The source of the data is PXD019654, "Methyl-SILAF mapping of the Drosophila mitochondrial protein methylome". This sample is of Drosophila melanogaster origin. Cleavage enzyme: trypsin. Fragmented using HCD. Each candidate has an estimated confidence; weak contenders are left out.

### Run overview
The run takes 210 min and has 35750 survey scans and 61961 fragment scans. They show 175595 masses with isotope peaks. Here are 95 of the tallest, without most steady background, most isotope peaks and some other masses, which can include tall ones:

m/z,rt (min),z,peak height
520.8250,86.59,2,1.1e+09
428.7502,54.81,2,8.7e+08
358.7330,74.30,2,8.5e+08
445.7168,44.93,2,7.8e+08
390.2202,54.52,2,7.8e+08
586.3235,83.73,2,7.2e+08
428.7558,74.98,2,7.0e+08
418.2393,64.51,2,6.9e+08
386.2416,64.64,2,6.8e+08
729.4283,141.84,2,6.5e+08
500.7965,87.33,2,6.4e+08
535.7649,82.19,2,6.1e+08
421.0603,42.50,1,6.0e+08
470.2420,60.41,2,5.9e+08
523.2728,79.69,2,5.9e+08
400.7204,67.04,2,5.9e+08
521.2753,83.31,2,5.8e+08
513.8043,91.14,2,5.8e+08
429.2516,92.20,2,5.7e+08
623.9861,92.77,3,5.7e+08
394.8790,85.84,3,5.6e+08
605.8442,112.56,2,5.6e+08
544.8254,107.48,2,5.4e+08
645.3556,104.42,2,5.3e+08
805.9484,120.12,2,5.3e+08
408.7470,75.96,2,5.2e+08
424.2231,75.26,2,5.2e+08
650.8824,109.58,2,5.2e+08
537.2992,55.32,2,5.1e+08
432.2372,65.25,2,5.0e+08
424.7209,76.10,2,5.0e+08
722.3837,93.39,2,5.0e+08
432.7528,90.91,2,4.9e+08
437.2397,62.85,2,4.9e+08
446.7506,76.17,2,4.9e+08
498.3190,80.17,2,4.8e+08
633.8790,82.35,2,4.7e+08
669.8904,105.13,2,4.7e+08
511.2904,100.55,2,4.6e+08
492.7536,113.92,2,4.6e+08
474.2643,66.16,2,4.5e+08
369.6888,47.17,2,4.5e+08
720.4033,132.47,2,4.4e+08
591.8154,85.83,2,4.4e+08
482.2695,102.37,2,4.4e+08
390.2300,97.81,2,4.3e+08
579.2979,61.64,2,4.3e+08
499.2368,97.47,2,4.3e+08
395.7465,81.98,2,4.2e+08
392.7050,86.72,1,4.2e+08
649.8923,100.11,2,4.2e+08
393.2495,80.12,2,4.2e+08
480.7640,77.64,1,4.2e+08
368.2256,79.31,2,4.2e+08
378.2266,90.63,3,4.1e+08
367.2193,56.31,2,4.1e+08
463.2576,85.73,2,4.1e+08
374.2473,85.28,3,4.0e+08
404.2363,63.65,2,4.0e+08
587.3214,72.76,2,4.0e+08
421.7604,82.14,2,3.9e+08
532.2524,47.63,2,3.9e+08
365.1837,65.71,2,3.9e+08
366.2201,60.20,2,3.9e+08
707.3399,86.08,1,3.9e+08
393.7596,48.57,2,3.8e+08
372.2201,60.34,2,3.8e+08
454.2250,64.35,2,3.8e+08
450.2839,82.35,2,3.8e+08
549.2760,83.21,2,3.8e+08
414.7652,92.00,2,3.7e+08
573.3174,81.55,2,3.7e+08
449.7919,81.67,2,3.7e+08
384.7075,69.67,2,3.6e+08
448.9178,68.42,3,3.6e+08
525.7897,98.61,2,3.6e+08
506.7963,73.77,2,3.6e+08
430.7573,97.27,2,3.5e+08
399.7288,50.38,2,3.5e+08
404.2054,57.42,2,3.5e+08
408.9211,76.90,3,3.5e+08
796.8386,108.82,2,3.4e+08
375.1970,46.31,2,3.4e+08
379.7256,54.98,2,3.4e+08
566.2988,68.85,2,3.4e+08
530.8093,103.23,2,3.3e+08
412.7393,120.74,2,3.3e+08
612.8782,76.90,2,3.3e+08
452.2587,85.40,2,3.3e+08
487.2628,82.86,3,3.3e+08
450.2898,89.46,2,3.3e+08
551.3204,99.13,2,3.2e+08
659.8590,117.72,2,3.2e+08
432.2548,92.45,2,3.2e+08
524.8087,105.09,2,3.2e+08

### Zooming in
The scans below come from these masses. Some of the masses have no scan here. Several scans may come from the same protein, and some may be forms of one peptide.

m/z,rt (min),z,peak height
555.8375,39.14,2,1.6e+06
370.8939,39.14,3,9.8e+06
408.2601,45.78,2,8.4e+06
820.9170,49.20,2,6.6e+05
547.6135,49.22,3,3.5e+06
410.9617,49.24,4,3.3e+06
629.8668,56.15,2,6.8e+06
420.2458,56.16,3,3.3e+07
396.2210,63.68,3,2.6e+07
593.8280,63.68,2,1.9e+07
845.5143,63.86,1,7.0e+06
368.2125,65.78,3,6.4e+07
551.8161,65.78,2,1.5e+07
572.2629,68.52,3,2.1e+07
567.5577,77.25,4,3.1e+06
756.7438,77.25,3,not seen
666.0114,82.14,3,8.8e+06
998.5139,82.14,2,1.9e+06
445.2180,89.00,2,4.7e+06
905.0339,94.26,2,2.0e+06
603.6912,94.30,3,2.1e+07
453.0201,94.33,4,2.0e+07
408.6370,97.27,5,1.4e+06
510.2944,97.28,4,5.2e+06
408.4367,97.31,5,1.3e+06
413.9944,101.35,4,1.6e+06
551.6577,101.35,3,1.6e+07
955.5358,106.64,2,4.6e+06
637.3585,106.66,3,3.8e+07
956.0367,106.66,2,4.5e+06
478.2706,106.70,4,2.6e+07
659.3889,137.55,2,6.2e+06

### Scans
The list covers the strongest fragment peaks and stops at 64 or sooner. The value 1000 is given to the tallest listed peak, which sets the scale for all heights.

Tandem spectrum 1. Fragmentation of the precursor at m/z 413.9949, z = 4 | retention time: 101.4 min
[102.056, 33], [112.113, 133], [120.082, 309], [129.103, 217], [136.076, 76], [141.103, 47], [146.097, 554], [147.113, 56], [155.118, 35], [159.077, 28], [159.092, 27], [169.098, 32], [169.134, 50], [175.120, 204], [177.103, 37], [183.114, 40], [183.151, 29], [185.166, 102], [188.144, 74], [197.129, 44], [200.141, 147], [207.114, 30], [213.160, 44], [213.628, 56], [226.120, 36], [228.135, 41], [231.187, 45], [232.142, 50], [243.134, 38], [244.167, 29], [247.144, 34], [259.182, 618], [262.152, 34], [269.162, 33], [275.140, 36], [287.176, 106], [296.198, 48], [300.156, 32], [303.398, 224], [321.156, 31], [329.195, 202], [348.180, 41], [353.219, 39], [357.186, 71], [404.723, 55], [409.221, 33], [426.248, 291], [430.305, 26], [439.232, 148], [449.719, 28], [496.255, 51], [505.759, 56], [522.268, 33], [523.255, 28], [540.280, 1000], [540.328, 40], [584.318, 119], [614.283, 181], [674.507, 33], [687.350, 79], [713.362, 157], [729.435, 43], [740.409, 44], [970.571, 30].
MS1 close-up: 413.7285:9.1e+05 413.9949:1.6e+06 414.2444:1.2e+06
Fragment annotation: 175.12 y1 +R, 232.14 y2 +G, 329.20 y3 +P, 426.25 y4 +P, 213.63 y4++, 584.32 y6 +SA, 740.41 y8 +GV, 200.14 b2 +AK, 729.44 b7, 970.57 b10 +IAG, 409.22 y4-NH3, 183.11 b2-NH3, 228.14 int AGV, 296.20 int PVV, 120.08 F immonium
First choice: AKPVVSFIAGVSAPPGR - 0.99
Protein: Succinate--CoA ligase [ADP/GDP-forming] subunit alpha, mitochondrial (Scsalpha1, Q94522)

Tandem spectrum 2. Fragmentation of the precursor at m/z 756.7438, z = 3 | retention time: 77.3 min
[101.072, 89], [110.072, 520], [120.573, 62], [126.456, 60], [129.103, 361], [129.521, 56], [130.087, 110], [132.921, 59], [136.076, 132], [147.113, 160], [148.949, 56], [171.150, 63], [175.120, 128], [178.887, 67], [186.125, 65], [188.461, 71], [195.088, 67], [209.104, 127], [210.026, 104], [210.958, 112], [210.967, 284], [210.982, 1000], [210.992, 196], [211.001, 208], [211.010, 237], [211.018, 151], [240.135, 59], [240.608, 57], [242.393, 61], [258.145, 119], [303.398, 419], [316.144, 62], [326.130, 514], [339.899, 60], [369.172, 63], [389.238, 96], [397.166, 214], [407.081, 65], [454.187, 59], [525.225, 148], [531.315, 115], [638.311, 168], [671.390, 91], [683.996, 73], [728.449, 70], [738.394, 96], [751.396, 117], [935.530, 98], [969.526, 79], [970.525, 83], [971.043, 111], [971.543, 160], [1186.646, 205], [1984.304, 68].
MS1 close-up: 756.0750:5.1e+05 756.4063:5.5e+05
Fragment annotation: 147.11 y1 +K, 389.24 y3 +LE, 531.32 y5 +AA, 1186.65 y12, 935.53 y20++, 971.04 y21++ +A, 326.13 b3 +MGH, 397.17 b4 +A, 454.19 b5 +G, 525.23 b6 +A, 638.31 b7 +I, 751.40 b8 +I, 129.10 y1-H2O, 130.09 y1-NH3, 258.15 y2-H2O, 369.17 a4, 110.07 H immonium, 971.54 y21++ 13C
First choice: MGHAGAIISGGKGGANDKIAALEK selected as M+2 - 0.90
Protein: Succinate--CoA ligase [ADP/GDP-forming] subunit alpha, mitochondrial (Scsalpha1, Q94522)

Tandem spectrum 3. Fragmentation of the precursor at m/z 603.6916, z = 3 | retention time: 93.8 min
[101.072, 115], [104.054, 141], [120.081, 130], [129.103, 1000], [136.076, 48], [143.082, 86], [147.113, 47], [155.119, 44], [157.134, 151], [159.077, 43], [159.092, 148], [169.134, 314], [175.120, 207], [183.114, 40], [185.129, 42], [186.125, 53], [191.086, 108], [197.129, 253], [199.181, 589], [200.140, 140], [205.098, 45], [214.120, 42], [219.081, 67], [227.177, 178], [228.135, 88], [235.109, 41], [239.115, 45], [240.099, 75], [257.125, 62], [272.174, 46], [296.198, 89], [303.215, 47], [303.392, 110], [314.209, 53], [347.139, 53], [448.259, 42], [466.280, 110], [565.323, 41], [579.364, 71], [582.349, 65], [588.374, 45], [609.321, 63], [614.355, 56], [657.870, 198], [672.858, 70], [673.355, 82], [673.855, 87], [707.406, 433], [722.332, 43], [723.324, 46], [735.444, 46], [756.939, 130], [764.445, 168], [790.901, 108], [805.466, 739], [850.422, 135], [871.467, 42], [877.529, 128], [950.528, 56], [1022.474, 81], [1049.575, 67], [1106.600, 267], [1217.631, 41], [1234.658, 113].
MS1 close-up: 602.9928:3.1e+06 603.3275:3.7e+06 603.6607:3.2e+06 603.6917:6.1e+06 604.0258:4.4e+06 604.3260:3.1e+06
Compared with scan 1, the neutral mass is about 156.10 Da heavier. Shared peaks include that scan's b2 and y1. Shifted by that mass: that scan's y4 to 582.35 (y5 here).
Fragment annotation: 175.12 y1 +R, 582.35 y5, 657.87 y13++, 707.41 y14++ +V, 756.94 y15++ +V, 805.47 y16++ +P, 200.14 b2 +AK, 950.53 y10-NH3, 183.11 b2-NH3, 228.14 int AGV, 296.20 int PVV, 120.08 F immonium
First choice: AKPVVSFIAGVSAPPGRR - 0.90
Protein: Succinate--CoA ligase [ADP/GDP-forming] subunit alpha, mitochondrial (Scsalpha1, Q94522)

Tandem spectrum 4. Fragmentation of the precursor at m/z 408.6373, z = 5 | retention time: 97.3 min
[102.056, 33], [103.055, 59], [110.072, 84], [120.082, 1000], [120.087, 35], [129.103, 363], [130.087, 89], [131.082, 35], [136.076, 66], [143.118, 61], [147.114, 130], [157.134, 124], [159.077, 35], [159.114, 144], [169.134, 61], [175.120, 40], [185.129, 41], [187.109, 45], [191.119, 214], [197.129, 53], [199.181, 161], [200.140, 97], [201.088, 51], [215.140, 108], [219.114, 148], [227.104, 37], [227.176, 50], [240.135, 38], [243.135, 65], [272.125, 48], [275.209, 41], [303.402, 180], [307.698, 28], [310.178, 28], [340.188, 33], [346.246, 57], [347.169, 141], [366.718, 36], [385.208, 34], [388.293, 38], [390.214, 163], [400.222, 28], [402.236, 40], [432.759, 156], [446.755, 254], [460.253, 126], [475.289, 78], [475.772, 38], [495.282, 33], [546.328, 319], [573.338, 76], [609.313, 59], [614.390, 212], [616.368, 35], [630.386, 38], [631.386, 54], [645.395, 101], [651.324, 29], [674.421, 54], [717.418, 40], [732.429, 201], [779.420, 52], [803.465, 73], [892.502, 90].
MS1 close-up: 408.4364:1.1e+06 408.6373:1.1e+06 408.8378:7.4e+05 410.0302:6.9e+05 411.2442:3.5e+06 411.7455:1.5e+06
Fragment annotation: 147.11 y1 +K, 275.21 y2 +K, 346.25 y3 +A, 475.29 y4 +E, 546.33 y5 +A, 645.40 y6 +V, 732.43 y7 +S, 366.72 y7++, 803.47 y8 +A, 402.24 y8++, 475.77 y9++ +F, 609.31 b6, 779.42 b8 +LG, 390.21 b8++, 892.50 b9 +L, 446.76 b9++, 495.28 b10++ +P, 129.10 y1-H2O, 130.09 y1-NH3, 131.08 int GT-CO, 159.08 int GT, 159.11 int SV-CO, 169.13 int PV-CO, 187.11 int SV, 191.12 int FA-CO, 197.13 int PV, 200.14 int AK, 201.09 int AE, 219.11 int FA, 272.13 int AEA, 400.22 int AEAK, 102.06 E immonium, 110.07 H immonium, 120.08 F immonium
First choice: KGGTQHLGLPVFASVAEAKK selected as M+1 - 0.99
Protein: Succinate--CoA ligase [ADP/GDP-forming] subunit alpha, mitochondrial (Scsalpha1, Q94522)

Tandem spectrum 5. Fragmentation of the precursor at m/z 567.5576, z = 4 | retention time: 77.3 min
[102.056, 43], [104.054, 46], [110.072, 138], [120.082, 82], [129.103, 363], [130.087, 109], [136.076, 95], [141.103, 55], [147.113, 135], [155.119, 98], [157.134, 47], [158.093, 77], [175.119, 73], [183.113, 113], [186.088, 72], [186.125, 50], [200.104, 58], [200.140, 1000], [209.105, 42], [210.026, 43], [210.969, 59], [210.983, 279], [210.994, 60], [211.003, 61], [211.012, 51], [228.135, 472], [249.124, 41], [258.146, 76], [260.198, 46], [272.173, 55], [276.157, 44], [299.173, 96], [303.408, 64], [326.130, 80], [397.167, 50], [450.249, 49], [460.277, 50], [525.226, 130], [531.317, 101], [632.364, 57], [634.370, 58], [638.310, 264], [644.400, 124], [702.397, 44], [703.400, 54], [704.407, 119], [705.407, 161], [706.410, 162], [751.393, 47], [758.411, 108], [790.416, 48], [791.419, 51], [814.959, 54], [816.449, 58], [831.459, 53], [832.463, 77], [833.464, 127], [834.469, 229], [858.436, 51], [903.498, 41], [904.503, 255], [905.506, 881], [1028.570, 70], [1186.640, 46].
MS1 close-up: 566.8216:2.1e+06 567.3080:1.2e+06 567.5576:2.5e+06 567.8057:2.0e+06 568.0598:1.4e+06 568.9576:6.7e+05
Fragment annotation: 147.11 y1 +K, 276.16 y2 +E, 460.28 y4 +AL, 531.32 y5 +A, 644.40 y6 +I, 1186.64 y12, 758.41 y16++, 814.96 y17++ +I, 326.13 b3 +MGH, 397.17 b4 +A, 525.23 b6 +GA, 638.31 b7 +I, 751.39 b8 +I, 129.10 y1-H2O, 130.09 y1-NH3, 258.15 y2-H2O, 186.09 int GGA, 200.10 int AGA, 102.06 E immonium, 104.05 M immonium, 110.07 H immonium
First choice: MGHAGAIISGGKGGANDKIAALEK selected as M+1 - 0.90
Protein: Succinate--CoA ligase [ADP/GDP-forming] subunit alpha, mitochondrial (Scsalpha1, Q94522)

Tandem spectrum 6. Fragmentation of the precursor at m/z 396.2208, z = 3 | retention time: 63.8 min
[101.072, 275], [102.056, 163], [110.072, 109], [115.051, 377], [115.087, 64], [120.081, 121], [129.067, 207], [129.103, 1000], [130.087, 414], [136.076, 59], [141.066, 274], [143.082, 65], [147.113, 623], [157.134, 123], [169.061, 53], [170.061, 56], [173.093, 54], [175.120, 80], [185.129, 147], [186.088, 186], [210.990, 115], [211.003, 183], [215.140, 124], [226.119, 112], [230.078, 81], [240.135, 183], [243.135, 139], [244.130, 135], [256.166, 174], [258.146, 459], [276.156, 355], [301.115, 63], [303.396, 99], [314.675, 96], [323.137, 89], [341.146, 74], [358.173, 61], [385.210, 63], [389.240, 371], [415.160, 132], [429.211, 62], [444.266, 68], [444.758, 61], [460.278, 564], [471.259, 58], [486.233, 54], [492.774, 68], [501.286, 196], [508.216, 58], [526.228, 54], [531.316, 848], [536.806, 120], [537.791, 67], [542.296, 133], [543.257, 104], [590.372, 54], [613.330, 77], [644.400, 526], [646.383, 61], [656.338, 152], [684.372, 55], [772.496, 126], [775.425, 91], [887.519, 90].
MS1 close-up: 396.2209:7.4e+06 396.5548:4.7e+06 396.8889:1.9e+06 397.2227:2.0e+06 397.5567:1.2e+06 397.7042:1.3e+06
Fragment annotation: 147.11 y1 +K, 276.16 y2 +E, 389.24 y3 +L, 460.28 y4 +A, 531.32 y5 +A, 644.40 y6 +I, 772.50 y7 +K, 887.52 y8 +D, 444.27 y8++, 501.29 y9++ +N, 536.81 y10++ +A, 115.05 b2 +GG, 186.09 b3 +A, 415.16 b5 +ND, 543.26 b6 +K, 656.34 b7 +I, 129.10 y1-H2O, 130.09 y1-NH3, 258.15 y2-H2O, 492.77 y9-NH3++, 526.23 b6-NH3, 101.07 int GA-CO, 115.09 int AA-CO, 129.07 int GA, 143.08 int AA, 157.13 int IA-CO, 185.13 int IA, 215.14 int LE-CO, 230.08 int ND, 243.14 int LE, 244.13 int DK, 256.17 int IAA, 301.12 int AND, 358.17 int NDK, 385.21 int AALE, 429.21 int ANDK, 471.26 int NDKI, 102.06 E immonium
First choice: GGANDKIAALEK - 0.99
Protein: Succinate--CoA ligase [ADP/GDP-forming] subunit alpha, mitochondrial (Scsalpha1, Q94522)

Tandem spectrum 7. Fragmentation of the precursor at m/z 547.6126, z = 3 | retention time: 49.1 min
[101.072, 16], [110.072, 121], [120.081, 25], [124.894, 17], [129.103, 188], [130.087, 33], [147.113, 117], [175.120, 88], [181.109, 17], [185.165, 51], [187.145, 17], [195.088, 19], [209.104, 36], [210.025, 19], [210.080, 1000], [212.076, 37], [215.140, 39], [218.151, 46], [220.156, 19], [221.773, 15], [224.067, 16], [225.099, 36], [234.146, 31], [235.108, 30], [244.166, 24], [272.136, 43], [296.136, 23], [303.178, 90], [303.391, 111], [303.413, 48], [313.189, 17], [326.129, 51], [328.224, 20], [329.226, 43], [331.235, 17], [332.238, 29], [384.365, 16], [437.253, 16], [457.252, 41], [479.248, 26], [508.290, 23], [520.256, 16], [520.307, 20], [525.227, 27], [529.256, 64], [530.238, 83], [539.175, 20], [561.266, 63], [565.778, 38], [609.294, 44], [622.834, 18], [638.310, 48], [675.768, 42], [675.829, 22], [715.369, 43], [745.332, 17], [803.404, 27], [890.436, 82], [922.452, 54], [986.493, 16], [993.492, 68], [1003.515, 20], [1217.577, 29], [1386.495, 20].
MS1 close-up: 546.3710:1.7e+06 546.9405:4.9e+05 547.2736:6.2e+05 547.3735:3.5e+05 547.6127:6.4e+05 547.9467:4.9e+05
Fragment annotation: 147.11 y1 +K, 561.27 y6, 803.40 y9 +GGK, 890.44 y10 +S, 1003.52 y11 +I, 622.83 y14++ +GAI, 326.13 b3 +MGH, 525.23 b6 +AGA, 638.31 b7 +I, 129.10 y1-H2O, 130.09 y1-NH3, 986.49 y11-NH3, 110.07 H immonium
First choice: MGHAGAIISGGKGGANDK - 0.90
Protein: Succinate--CoA ligase [ADP/GDP-forming] subunit alpha, mitochondrial (Scsalpha1, Q94522)

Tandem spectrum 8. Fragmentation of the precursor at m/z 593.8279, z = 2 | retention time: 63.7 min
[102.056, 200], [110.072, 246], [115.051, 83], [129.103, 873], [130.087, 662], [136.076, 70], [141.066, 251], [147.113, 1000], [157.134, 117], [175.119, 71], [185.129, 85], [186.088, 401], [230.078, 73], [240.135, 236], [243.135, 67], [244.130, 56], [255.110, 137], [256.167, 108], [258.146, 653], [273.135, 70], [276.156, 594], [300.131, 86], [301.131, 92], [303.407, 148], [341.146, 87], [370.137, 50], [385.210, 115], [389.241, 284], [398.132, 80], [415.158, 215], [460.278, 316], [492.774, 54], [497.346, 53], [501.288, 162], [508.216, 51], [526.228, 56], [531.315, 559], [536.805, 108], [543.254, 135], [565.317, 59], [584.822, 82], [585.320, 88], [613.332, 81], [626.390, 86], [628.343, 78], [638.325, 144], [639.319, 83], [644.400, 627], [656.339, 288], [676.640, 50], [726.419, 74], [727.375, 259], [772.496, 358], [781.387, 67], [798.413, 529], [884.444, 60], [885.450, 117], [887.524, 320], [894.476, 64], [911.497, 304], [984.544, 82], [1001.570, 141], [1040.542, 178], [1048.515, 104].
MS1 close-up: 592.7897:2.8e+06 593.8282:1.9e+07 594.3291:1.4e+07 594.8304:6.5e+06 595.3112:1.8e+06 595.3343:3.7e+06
The same neutral mass as scan 6, at another charge and at about the same time. Recurring here: that scan's y3, y4, y5, y6, y7, y8, y9++ and y10++.
Fragment annotation: 147.11 y1 +K, 276.16 y2 +E, 389.24 y3 +L, 460.28 y4 +A, 531.32 y5 +A, 644.40 y6 +I, 772.50 y7 +K, 887.52 y8 +D, 1001.57 y9 +N, 501.29 y9++, 536.81 y10++ +A, 565.32 y11++ +G, 115.05 b2 +GG, 186.09 b3 +A, 300.13 b4 +N, 415.16 b5 +D, 543.25 b6 +K, 656.34 b7 +I, 727.38 b8 +A, 798.41 b9 +A, 911.50 b10 +L, 1040.54 b11 +E, 129.10 y1-H2O, 130.09 y1-NH3, 258.15 y2-H2O, 626.39 y6-H2O, 984.54 y9-NH3, 492.77 y9-NH3++, 398.13 b5-NH3, 526.23 b6-NH3, 638.33 b7-H2O, 639.32 b7-NH3, 781.39 b9-NH3, 894.48 b10-NH3, 628.34 a7, 584.82 parent-H2O++, 157.13 int IA-CO, 185.13 int IA, 230.08 int ND, 243.14 int LE, 244.13 int DK, 256.17 int IAA, 385.21 int AALE, 102.06 E immonium, 585.32 parent-H2O++ 13C
First choice: GGANDKIAALEK - 0.99
Protein: Succinate--CoA ligase [ADP/GDP-forming] subunit alpha, mitochondrial (Scsalpha1, Q94522)

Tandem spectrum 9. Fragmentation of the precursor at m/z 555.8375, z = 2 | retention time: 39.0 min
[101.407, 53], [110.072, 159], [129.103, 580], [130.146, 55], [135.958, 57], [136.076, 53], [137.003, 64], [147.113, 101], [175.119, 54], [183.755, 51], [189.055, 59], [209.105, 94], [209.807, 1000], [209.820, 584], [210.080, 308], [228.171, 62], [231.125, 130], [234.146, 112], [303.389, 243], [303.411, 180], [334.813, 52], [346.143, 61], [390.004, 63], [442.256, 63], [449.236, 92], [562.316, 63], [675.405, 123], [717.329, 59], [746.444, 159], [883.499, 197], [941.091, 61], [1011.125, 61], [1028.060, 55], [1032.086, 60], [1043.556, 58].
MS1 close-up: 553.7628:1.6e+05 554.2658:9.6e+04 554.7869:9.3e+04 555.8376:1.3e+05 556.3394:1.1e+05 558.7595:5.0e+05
Fragment annotation: 147.11 y1 +K, 234.15 y2 +S, 449.24 y4 +SQ, 562.32 y5 +I, 675.41 y6 +L, 746.44 y7 +A, 883.50 y8 +H, 442.26 y8++, 228.17 b2 +VK, 129.10 y1-H2O, 110.07 H immonium
First choice: VKHALISQSK - 0.99
Protein: Succinate--CoA ligase [ADP/GDP-forming] subunit alpha, mitochondrial (Scsalpha1, Q94522)

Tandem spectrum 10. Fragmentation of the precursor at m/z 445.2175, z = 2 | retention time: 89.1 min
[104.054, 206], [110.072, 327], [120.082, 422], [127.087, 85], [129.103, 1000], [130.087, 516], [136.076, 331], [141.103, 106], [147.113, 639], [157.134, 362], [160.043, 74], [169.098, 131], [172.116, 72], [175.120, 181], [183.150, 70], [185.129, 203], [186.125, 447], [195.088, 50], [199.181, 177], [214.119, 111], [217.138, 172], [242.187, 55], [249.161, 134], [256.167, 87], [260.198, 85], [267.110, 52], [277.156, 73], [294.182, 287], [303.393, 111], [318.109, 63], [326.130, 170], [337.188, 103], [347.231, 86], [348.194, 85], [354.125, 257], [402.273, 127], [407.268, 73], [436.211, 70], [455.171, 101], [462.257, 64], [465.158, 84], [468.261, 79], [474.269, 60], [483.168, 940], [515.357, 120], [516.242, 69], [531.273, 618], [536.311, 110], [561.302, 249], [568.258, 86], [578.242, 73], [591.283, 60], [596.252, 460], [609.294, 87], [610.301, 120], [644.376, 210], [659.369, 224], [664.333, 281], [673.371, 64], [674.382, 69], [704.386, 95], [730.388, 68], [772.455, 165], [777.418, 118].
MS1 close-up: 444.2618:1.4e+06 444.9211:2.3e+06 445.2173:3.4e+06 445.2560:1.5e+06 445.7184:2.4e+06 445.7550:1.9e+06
Fragment annotation: 147.11 y1 +K, 294.18 y2 +F, 407.27 y3 +L, 536.31 y4 +E, 673.37 y5 +H, 337.19 y5++, 730.39 y6 +G, 160.04 b1 +[Formyl]-M, 354.13 b3 +GH, 483.17 b4 +E, 596.25 b5 +L, 129.10 y1-H2O, 130.09 y1-NH3, 277.16 y2-NH3, 465.16 b4-H2O, 578.24 b5-H2O, 326.13 a3, 455.17 a4, 568.26 a5, 436.21 parent-H2O++, 195.09 int GH, 267.11 int HE, 104.05 M immonium, 110.07 H immonium, 120.08 F immonium
First choice: [Formyl]-MGHELFK - 0.90
Protein: Succinate--CoA ligase [ADP/GDP-forming] subunit alpha, mitochondrial (Scsalpha1, Q94522)

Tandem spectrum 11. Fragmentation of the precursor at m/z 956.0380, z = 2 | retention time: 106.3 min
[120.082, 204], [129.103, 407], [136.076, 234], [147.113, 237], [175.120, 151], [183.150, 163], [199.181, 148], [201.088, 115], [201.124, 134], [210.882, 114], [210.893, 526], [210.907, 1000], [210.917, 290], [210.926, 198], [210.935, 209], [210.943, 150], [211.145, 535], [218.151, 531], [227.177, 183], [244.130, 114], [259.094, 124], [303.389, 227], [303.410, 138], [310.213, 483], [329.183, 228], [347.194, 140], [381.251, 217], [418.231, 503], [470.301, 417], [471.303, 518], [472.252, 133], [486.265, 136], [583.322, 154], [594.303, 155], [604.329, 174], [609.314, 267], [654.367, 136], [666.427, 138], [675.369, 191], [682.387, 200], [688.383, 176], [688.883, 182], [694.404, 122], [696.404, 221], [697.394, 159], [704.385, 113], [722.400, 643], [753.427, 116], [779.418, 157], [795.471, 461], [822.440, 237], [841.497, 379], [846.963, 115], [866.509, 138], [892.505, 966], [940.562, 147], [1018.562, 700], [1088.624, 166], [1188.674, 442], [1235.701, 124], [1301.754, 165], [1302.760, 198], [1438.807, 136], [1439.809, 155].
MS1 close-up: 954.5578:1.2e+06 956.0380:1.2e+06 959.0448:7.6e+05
Fragment annotation: 147.11 y1 +K, 218.15 y2 +A, 347.19 y3 +E, 418.23 y4 +A, 604.33 y6 +SV, 675.37 y7 +A, 822.44 y8 +F, 1018.56 y10 +PV, 1188.67 y12 +GL, 1301.75 y13 +L, 1438.81 y14 +H, 472.25 b5, 609.31 b6 +H, 722.40 b7 +L, 779.42 b8 +G, 892.51 b9 +L, 1088.62 b11 +PV, 1235.70 b12 +F, 697.39 b14++ +AS, 846.96 b17++ +VAE, 129.10 y1-H2O, 201.12 y2-NH3, 329.18 y3-H2O, 704.39 b7-H2O, 688.38 b14-H2O++, 688.88 b14-NH3++, 694.40 a7, 183.15 int LP-CO, 201.09 int AE, 211.15 int LP, 310.21 int LPV, 381.25 int LGLP, 120.08 F immonium, 1302.76 y13 13C, 1439.81 y14 13C
First choice: KGGTQHLGLPVFASVAEAK selected as M+1 - 0.99
Protein: Succinate--CoA ligase [ADP/GDP-forming] subunit alpha, mitochondrial (Scsalpha1, Q94522)

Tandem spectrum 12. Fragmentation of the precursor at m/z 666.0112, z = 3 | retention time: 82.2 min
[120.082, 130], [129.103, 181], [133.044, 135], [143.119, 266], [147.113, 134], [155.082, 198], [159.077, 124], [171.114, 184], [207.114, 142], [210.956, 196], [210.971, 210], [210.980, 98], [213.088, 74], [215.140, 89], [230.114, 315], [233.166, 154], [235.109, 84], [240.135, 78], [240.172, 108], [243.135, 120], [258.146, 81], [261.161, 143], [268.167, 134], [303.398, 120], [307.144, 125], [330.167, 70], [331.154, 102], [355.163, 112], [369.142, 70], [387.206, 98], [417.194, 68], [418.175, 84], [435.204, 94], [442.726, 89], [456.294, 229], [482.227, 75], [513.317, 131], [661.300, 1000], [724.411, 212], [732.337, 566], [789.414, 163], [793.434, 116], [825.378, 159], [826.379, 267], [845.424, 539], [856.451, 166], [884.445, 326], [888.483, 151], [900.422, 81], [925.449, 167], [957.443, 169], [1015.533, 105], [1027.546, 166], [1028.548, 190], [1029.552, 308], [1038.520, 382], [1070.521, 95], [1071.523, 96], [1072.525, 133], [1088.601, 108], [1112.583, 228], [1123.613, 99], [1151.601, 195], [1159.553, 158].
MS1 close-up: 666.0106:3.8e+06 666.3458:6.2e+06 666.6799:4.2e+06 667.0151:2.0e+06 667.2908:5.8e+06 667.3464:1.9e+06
Fragment annotation: 147.11 y1 +K, 307.14 y2 +C[Carbamidomethyl], 435.20 y3 +Q, 661.30 y5 +PE, 331.15 y5++, 732.34 y6 +A, 845.42 y7 +I, 1015.53 y9 +GI, 1112.58 y10 +P, 456.29 b4, 513.32 b5 +G, 724.41 b7 +PN, 884.45 b8 +C[Carbamidomethyl], 442.73 b8++, 1038.52 b10 +PG, 1151.60 b11 +I, 129.10 y1-H2O, 417.19 y3-H2O, 418.18 y3-NH3, 856.45 a8, 1123.61 a11, 143.12 int GI-CO, 155.08 int GP, 171.11 int GI, 268.17 int PGI, 355.16 int PEQ, 133.04 C(cam) immonium
First choice: SRLVGPNC[Carbamidomethyl]PGIIAPEQC[Carbamidomethyl]K - 0.99
Protein: Succinate--CoA ligase [ADP/GDP-forming] subunit alpha, mitochondrial (Scsalpha1, Q94522)

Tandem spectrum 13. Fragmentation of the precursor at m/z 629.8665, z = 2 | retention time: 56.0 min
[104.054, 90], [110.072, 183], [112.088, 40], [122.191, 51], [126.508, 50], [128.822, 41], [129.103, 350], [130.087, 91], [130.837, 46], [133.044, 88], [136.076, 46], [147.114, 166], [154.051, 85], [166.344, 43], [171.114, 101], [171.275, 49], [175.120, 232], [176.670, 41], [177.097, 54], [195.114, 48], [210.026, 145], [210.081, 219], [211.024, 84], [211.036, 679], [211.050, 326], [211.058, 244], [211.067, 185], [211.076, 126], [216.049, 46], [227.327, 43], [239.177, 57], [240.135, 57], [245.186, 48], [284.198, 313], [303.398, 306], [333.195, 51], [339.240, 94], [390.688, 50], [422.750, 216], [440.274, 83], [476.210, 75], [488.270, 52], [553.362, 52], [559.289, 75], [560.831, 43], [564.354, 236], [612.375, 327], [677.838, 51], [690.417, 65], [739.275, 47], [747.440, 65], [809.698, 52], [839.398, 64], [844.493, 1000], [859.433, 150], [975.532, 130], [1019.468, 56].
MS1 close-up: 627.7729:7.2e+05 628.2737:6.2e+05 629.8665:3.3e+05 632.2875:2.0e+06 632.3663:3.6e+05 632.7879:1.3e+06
Fragment annotation: 175.12 y1 +R, 440.27 y3 +HK, 553.36 y4 +I, 690.42 y5 +H, 747.44 y6 +G, 844.49 y7 +P, 422.75 y7++, 975.53 y8 +M, 488.27 y8++, 171.11 b2 +IG, 284.20 b3 +I, 104.05 M immonium, 110.07 H immonium, 112.09 R-NH3 immonium
First choice: IGIMPGHIHKR - 0.99
Protein: Succinate--CoA ligase [ADP/GDP-forming] subunit alpha, mitochondrial (Scsalpha1, Q94522)

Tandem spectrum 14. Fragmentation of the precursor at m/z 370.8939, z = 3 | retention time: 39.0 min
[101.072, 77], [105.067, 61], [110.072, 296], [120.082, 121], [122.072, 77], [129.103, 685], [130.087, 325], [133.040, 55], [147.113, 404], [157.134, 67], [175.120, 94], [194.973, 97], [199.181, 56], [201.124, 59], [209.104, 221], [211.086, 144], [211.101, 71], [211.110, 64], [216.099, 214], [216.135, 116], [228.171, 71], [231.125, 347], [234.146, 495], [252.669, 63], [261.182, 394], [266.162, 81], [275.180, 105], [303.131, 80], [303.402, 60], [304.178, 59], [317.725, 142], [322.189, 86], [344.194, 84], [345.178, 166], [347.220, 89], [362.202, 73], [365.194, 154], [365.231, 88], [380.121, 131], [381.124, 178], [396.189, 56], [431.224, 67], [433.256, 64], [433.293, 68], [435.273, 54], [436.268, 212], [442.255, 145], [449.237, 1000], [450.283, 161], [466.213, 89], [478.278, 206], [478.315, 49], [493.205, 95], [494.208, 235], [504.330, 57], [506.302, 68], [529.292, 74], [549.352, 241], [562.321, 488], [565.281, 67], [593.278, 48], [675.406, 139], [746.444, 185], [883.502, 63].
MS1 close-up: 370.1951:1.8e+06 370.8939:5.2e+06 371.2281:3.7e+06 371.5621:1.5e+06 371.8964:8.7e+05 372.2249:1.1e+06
The same neutral mass as scan 9, at another charge and at about the same time. Shared peaks include that scan's y1, y2, y4, y5, y6, y7, y8 and y8++.
Fragment annotation: 147.11 y1 +K, 234.15 y2 +S, 362.20 y3 +Q, 449.24 y4 +S, 562.32 y5 +I, 675.41 y6 +L, 746.44 y7 +A, 883.50 y8 +H, 442.26 y8++, 506.30 y9++ +K, 228.17 b2 +VK, 365.23 b3 +H, 436.27 b4 +A, 549.35 b5 +L, 275.18 b5++, 129.10 y1-H2O, 130.09 y1-NH3, 216.14 y2-H2O, 344.19 y3-H2O, 345.18 y3-NH3, 431.22 y4-H2O, 347.22 b3-H2O, 201.12 int IS, 209.10 int HA, 216.10 int SQ, 266.16 int KH, 303.13 int SQS, 322.19 int HAL, 435.27 int HALI, 450.28 int KHAL, 101.07 Q immonium, 110.07 H immonium
First choice: VKHALISQSK - 0.99
Protein: Succinate--CoA ligase [ADP/GDP-forming] subunit alpha, mitochondrial (Scsalpha1, Q94522)

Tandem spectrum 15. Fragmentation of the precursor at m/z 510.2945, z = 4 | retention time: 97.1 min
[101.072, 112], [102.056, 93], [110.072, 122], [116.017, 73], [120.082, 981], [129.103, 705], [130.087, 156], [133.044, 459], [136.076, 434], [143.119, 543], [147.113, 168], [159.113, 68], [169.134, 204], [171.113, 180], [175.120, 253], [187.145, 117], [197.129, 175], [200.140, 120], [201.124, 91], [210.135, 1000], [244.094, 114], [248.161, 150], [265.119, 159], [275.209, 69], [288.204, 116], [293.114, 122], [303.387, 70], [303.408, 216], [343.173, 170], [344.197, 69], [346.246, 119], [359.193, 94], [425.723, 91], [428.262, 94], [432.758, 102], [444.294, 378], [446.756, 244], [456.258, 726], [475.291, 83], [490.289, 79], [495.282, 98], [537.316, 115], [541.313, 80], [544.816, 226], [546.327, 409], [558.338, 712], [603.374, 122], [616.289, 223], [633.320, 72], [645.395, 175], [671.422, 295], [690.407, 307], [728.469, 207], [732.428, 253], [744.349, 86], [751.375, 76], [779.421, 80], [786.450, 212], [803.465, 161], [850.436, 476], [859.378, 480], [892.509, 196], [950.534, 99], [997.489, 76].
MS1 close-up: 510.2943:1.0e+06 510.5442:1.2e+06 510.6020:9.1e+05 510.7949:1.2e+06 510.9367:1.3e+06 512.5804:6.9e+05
Fragment annotation: 147.11 y1 +K, 275.21 y2 +K, 346.25 y3 +A, 475.29 y4 +E, 546.33 y5 +A, 645.40 y6 +V, 732.43 y7 +S, 803.47 y8 +A, 950.53 y9 +F, 344.20 b4, 779.42 b8, 892.51 b9 +L, 446.76 b9++, 495.28 b10++ +P, 544.82 b11++ +V, 129.10 y1-H2O, 130.09 y1-NH3, 101.07 Q immonium, 102.06 E immonium, 110.07 H immonium, 120.08 F immonium
First choice: KGGTQHLGLPVFASVAEAKK - 0.99
Protein: Succinate--CoA ligase [ADP/GDP-forming] subunit alpha, mitochondrial (Scsalpha1, Q94522)

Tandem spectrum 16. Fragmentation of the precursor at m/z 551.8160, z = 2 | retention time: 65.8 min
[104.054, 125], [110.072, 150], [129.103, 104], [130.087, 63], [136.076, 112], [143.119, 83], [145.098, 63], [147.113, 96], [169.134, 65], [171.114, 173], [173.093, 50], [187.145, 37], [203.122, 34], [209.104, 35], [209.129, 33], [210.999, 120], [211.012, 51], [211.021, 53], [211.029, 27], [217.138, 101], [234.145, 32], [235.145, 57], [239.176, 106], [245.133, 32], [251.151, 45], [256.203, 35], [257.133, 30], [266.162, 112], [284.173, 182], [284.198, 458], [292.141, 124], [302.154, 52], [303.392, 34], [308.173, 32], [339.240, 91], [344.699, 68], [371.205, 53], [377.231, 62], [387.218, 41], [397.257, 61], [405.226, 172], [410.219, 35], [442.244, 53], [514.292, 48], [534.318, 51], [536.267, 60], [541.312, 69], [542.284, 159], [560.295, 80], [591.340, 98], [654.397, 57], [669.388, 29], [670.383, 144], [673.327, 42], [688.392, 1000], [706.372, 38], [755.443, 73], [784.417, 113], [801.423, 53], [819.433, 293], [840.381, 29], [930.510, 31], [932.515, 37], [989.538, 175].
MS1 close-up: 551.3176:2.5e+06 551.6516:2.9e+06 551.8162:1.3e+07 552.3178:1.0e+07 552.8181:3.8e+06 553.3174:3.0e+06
Compared with scan 13, the neutral mass is about 156.10 Da lighter. Shared peaks include scan 13's b2 and b3. Shifted by that mass: scan 13's y3 to 284.17 (y2 here), y4 to 397.26 (y3 here), y5 to 534.32 (y4 here), y6 to 591.34 (y5 here), y7 to 688.39 (y6 here).
Fragment annotation: 147.11 y1 +K, 284.17 y2 +H, 397.26 y3 +I, 534.32 y4 +H, 591.34 y5 +G, 688.39 y6 +P, 344.70 y6++, 819.43 y7 +M, 410.22 y7++, 932.52 y8 +I, 989.54 y9 +G, 171.11 b2 +IG, 284.20 b3 +I, 706.37 b7, 129.10 y1-H2O, 130.09 y1-NH3, 266.16 y2-H2O, 143.12 a2, 256.20 a3, 217.14 int IM-CO, 245.13 int IM, 251.15 int HI, 292.14 int PGH, 302.15 int GIM, 308.17 int GHI, 405.23 int PGHI, 542.28 int PGHIH, 104.05 M immonium, 110.07 H immonium
First choice: IGIMPGHIHK - 0.99
Protein: Succinate--CoA ligase [ADP/GDP-forming] subunit alpha, mitochondrial (Scsalpha1, Q94522)
Looks chimeric with: VMRPGKDITLVAHSK, charge 3, m/z 551.32; its peaks: 234.15 y2, 371.21 y3, 387.22 b3, 442.24 y4, 541.31 y5, 654.40 y6, 669.39 b6, 755.44 y7, 784.42 b7

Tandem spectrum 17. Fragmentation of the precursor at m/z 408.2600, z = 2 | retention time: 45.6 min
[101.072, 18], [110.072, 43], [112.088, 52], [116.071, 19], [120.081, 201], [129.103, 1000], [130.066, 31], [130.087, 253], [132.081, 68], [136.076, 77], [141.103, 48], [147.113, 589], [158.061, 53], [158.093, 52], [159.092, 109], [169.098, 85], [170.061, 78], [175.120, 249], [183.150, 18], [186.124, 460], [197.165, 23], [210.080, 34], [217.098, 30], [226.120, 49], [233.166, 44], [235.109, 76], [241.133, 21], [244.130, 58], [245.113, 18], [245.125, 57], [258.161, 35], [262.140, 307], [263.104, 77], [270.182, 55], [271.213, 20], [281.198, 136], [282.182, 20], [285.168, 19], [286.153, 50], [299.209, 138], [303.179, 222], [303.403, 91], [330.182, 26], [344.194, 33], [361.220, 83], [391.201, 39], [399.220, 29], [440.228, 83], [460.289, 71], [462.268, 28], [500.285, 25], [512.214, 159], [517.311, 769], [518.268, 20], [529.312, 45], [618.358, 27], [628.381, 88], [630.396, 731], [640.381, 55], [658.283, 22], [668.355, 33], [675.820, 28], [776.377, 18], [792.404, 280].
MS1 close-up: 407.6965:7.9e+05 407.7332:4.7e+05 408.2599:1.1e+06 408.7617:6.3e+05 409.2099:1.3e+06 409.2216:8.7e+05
Fragment annotation: 175.12 y1 +R, 361.22 y3 +VS, 460.29 y4 +V, 517.31 y5 +G, 630.40 y6 +I, 186.12 b2 +GK, 299.21 b3 +I, 158.09 y1-NH3, 245.13 y2-NH3, 344.19 y3-NH3, 500.29 y5-NH3, 169.10 b2-NH3, 281.20 b3-H2O, 282.18 b3-NH3, 271.21 a3, 270.18 int IGV, 112.09 R-NH3 immonium
First choice: GKIGVVSR - 0.98
Protein: Succinate--CoA ligase [ADP/GDP-forming] subunit alpha, mitochondrial (Scsalpha1, Q94522)

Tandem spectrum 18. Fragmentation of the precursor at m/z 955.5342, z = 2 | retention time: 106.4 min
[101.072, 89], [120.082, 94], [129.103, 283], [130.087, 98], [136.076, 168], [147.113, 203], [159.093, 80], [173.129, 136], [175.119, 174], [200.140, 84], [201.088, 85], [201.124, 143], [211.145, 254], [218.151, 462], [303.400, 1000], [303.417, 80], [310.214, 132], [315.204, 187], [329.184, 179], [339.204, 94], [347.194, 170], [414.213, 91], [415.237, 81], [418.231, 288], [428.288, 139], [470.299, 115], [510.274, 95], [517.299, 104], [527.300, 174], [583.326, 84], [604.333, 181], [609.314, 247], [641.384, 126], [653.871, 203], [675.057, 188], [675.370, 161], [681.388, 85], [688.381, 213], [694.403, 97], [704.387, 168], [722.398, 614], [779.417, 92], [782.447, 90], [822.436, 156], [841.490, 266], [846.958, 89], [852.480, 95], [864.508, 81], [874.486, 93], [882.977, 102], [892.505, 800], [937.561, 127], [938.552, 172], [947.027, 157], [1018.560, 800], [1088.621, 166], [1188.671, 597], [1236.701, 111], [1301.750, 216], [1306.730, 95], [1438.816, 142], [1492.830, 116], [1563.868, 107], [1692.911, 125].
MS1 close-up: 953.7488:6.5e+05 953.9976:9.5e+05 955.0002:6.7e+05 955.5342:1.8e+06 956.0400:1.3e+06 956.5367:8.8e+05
Against scan 15, the neutral mass is about 128.10 Da lighter. Recurring here: scan 15's b8, b9 and y1. Shifted by that mass: that scan's y3 to 218.15 (y2 here), y4 to 347.19 (y3 here), y5 to 418.23 (y4 here), y6 to 517.30 (y5 here), y7 to 604.33 (y6 here).
Fragment annotation: 147.11 y1 +K, 218.15 y2 +A, 347.19 y3 +E, 418.23 y4 +A, 517.30 y5 +V, 604.33 y6 +S, 675.37 y7 +A, 822.44 y8 +F, 1018.56 y10 +PV, 1188.67 y12 +GL, 1301.75 y13 +L, 1438.82 y14 +H, 609.31 b6, 722.40 b7 +L, 779.42 b8 +G, 892.51 b9 +L, 1088.62 b11 +PV, 1306.73 b13 +FA, 653.87 b13++, 1492.83 b15 +SV, 1563.87 b16 +A, 782.45 b16++, 1692.91 b17 +E, 846.96 b17++, 129.10 y1-H2O, 130.09 y1-NH3, 200.14 y2-H2O, 201.12 y2-NH3, 329.18 y3-H2O, 882.98 y18-NH3++, 704.39 b7-H2O, 874.49 b9-H2O, 688.38 b14-H2O++, 694.40 a7, 864.51 a9, 947.03 parent-NH3++, 201.09 int AE, 211.15 int LP, 310.21 int LPV, 415.24 int PVFA, 101.07 Q immonium, 120.08 F immonium
First choice: KGGTQHLGLPVFASVAEAK - 0.99
Protein: Succinate--CoA ligase [ADP/GDP-forming] subunit alpha, mitochondrial (Scsalpha1, Q94522)

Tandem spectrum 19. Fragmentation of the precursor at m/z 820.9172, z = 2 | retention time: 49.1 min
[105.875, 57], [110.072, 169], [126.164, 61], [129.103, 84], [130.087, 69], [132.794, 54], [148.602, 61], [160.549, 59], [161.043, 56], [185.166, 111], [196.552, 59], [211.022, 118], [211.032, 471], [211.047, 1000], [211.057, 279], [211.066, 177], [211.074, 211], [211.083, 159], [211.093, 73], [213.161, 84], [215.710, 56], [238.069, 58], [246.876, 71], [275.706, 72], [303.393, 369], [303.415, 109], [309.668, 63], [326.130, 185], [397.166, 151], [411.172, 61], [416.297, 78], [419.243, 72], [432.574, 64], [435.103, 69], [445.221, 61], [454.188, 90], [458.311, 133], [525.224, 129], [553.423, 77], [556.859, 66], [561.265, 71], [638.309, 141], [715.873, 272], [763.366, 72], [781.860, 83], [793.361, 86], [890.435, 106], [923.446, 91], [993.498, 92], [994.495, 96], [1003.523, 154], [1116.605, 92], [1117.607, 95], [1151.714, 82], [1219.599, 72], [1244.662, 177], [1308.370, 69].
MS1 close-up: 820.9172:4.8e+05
The same neutral mass as scan 7, at another charge and at about the same time. Shared peaks include scan 7's b3, b6, b7, y6, y10 and y11.
Fragment annotation: 561.27 y6, 890.44 y10, 1003.52 y11 +I, 1116.61 y12 +I, 1244.66 y14 +GA, 326.13 b3 +MGH, 397.17 b4 +A, 454.19 b5 +G, 525.22 b6 +A, 638.31 b7 +I, 129.10 y1-H2O, 130.09 y1-NH3, 110.07 H immonium, 1117.61 y12 13C
First choice: MGHAGAIISGGKGGANDK - 0.90
Protein: Succinate--CoA ligase [ADP/GDP-forming] subunit alpha, mitochondrial (Scsalpha1, Q94522)

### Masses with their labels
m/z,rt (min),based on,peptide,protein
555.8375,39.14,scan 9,VKHALISQSK,Scsalpha1
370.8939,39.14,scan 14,VKHALISQSK,Scsalpha1
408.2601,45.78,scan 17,GKIGVVSR,Scsalpha1
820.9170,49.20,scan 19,MGHAGAIISGGKGGANDK,Scsalpha1
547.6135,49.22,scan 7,MGHAGAIISGGKGGANDK,Scsalpha1
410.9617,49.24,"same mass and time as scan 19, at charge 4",MGHAGAIISGGKGGANDK,Scsalpha1
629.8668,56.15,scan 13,IGIMPGHIHKR,Scsalpha1
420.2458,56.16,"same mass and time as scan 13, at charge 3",IGIMPGHIHKR,Scsalpha1
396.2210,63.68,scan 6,GGANDKIAALEK,Scsalpha1
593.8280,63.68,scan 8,GGANDKIAALEK,Scsalpha1
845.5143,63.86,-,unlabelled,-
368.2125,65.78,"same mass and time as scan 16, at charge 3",IGIMPGHIHK,Scsalpha1
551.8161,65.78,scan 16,IGIMPGHIHK,Scsalpha1
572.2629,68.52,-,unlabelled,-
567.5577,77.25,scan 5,MGHAGAIISGGKGGANDKIAALEK selected as M+1,Scsalpha1
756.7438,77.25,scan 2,MGHAGAIISGGKGGANDKIAALEK selected as M+2,Scsalpha1
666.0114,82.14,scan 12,SRLVGPNC[Carbamidomethyl]PGIIAPEQC[Carbamidomethyl]K,Scsalpha1
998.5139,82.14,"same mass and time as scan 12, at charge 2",SRLVGPNC[Carbamidomethyl]PGIIAPEQC[Carbamidomethyl]K,Scsalpha1
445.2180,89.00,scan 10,[Formyl]-MGHELFK,Scsalpha1
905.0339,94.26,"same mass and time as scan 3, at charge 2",AKPVVSFIAGVSAPPGRR,Scsalpha1
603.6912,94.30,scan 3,AKPVVSFIAGVSAPPGRR,Scsalpha1
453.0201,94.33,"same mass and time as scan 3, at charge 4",AKPVVSFIAGVSAPPGRR,Scsalpha1
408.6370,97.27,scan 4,KGGTQHLGLPVFASVAEAKK selected as M+1,Scsalpha1
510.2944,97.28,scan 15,KGGTQHLGLPVFASVAEAKK,Scsalpha1
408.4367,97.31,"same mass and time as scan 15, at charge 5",KGGTQHLGLPVFASVAEAKK,Scsalpha1
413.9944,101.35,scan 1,AKPVVSFIAGVSAPPGR,Scsalpha1
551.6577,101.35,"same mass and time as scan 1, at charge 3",AKPVVSFIAGVSAPPGR,Scsalpha1
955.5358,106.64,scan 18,KGGTQHLGLPVFASVAEAK,Scsalpha1
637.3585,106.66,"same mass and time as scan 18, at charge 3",KGGTQHLGLPVFASVAEAK,Scsalpha1
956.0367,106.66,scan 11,KGGTQHLGLPVFASVAEAK selected as M+1,Scsalpha1
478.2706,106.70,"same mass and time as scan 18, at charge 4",KGGTQHLGLPVFASVAEAK,Scsalpha1
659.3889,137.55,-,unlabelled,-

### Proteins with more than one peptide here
- Scans 1, 2, 3, 4, 5, 6, 7, 8, 9, 10, 11, 12, 13, 14, 15, 16, 17, 18 and 19: 13 peptides of Succinate--CoA ligase [ADP/GDP-forming] subunit alpha, mitochondrial (Scsalpha1, Q94522). These scans cover residues 72-91, 137-183, 261-302 and 314-320 of its 328 residues.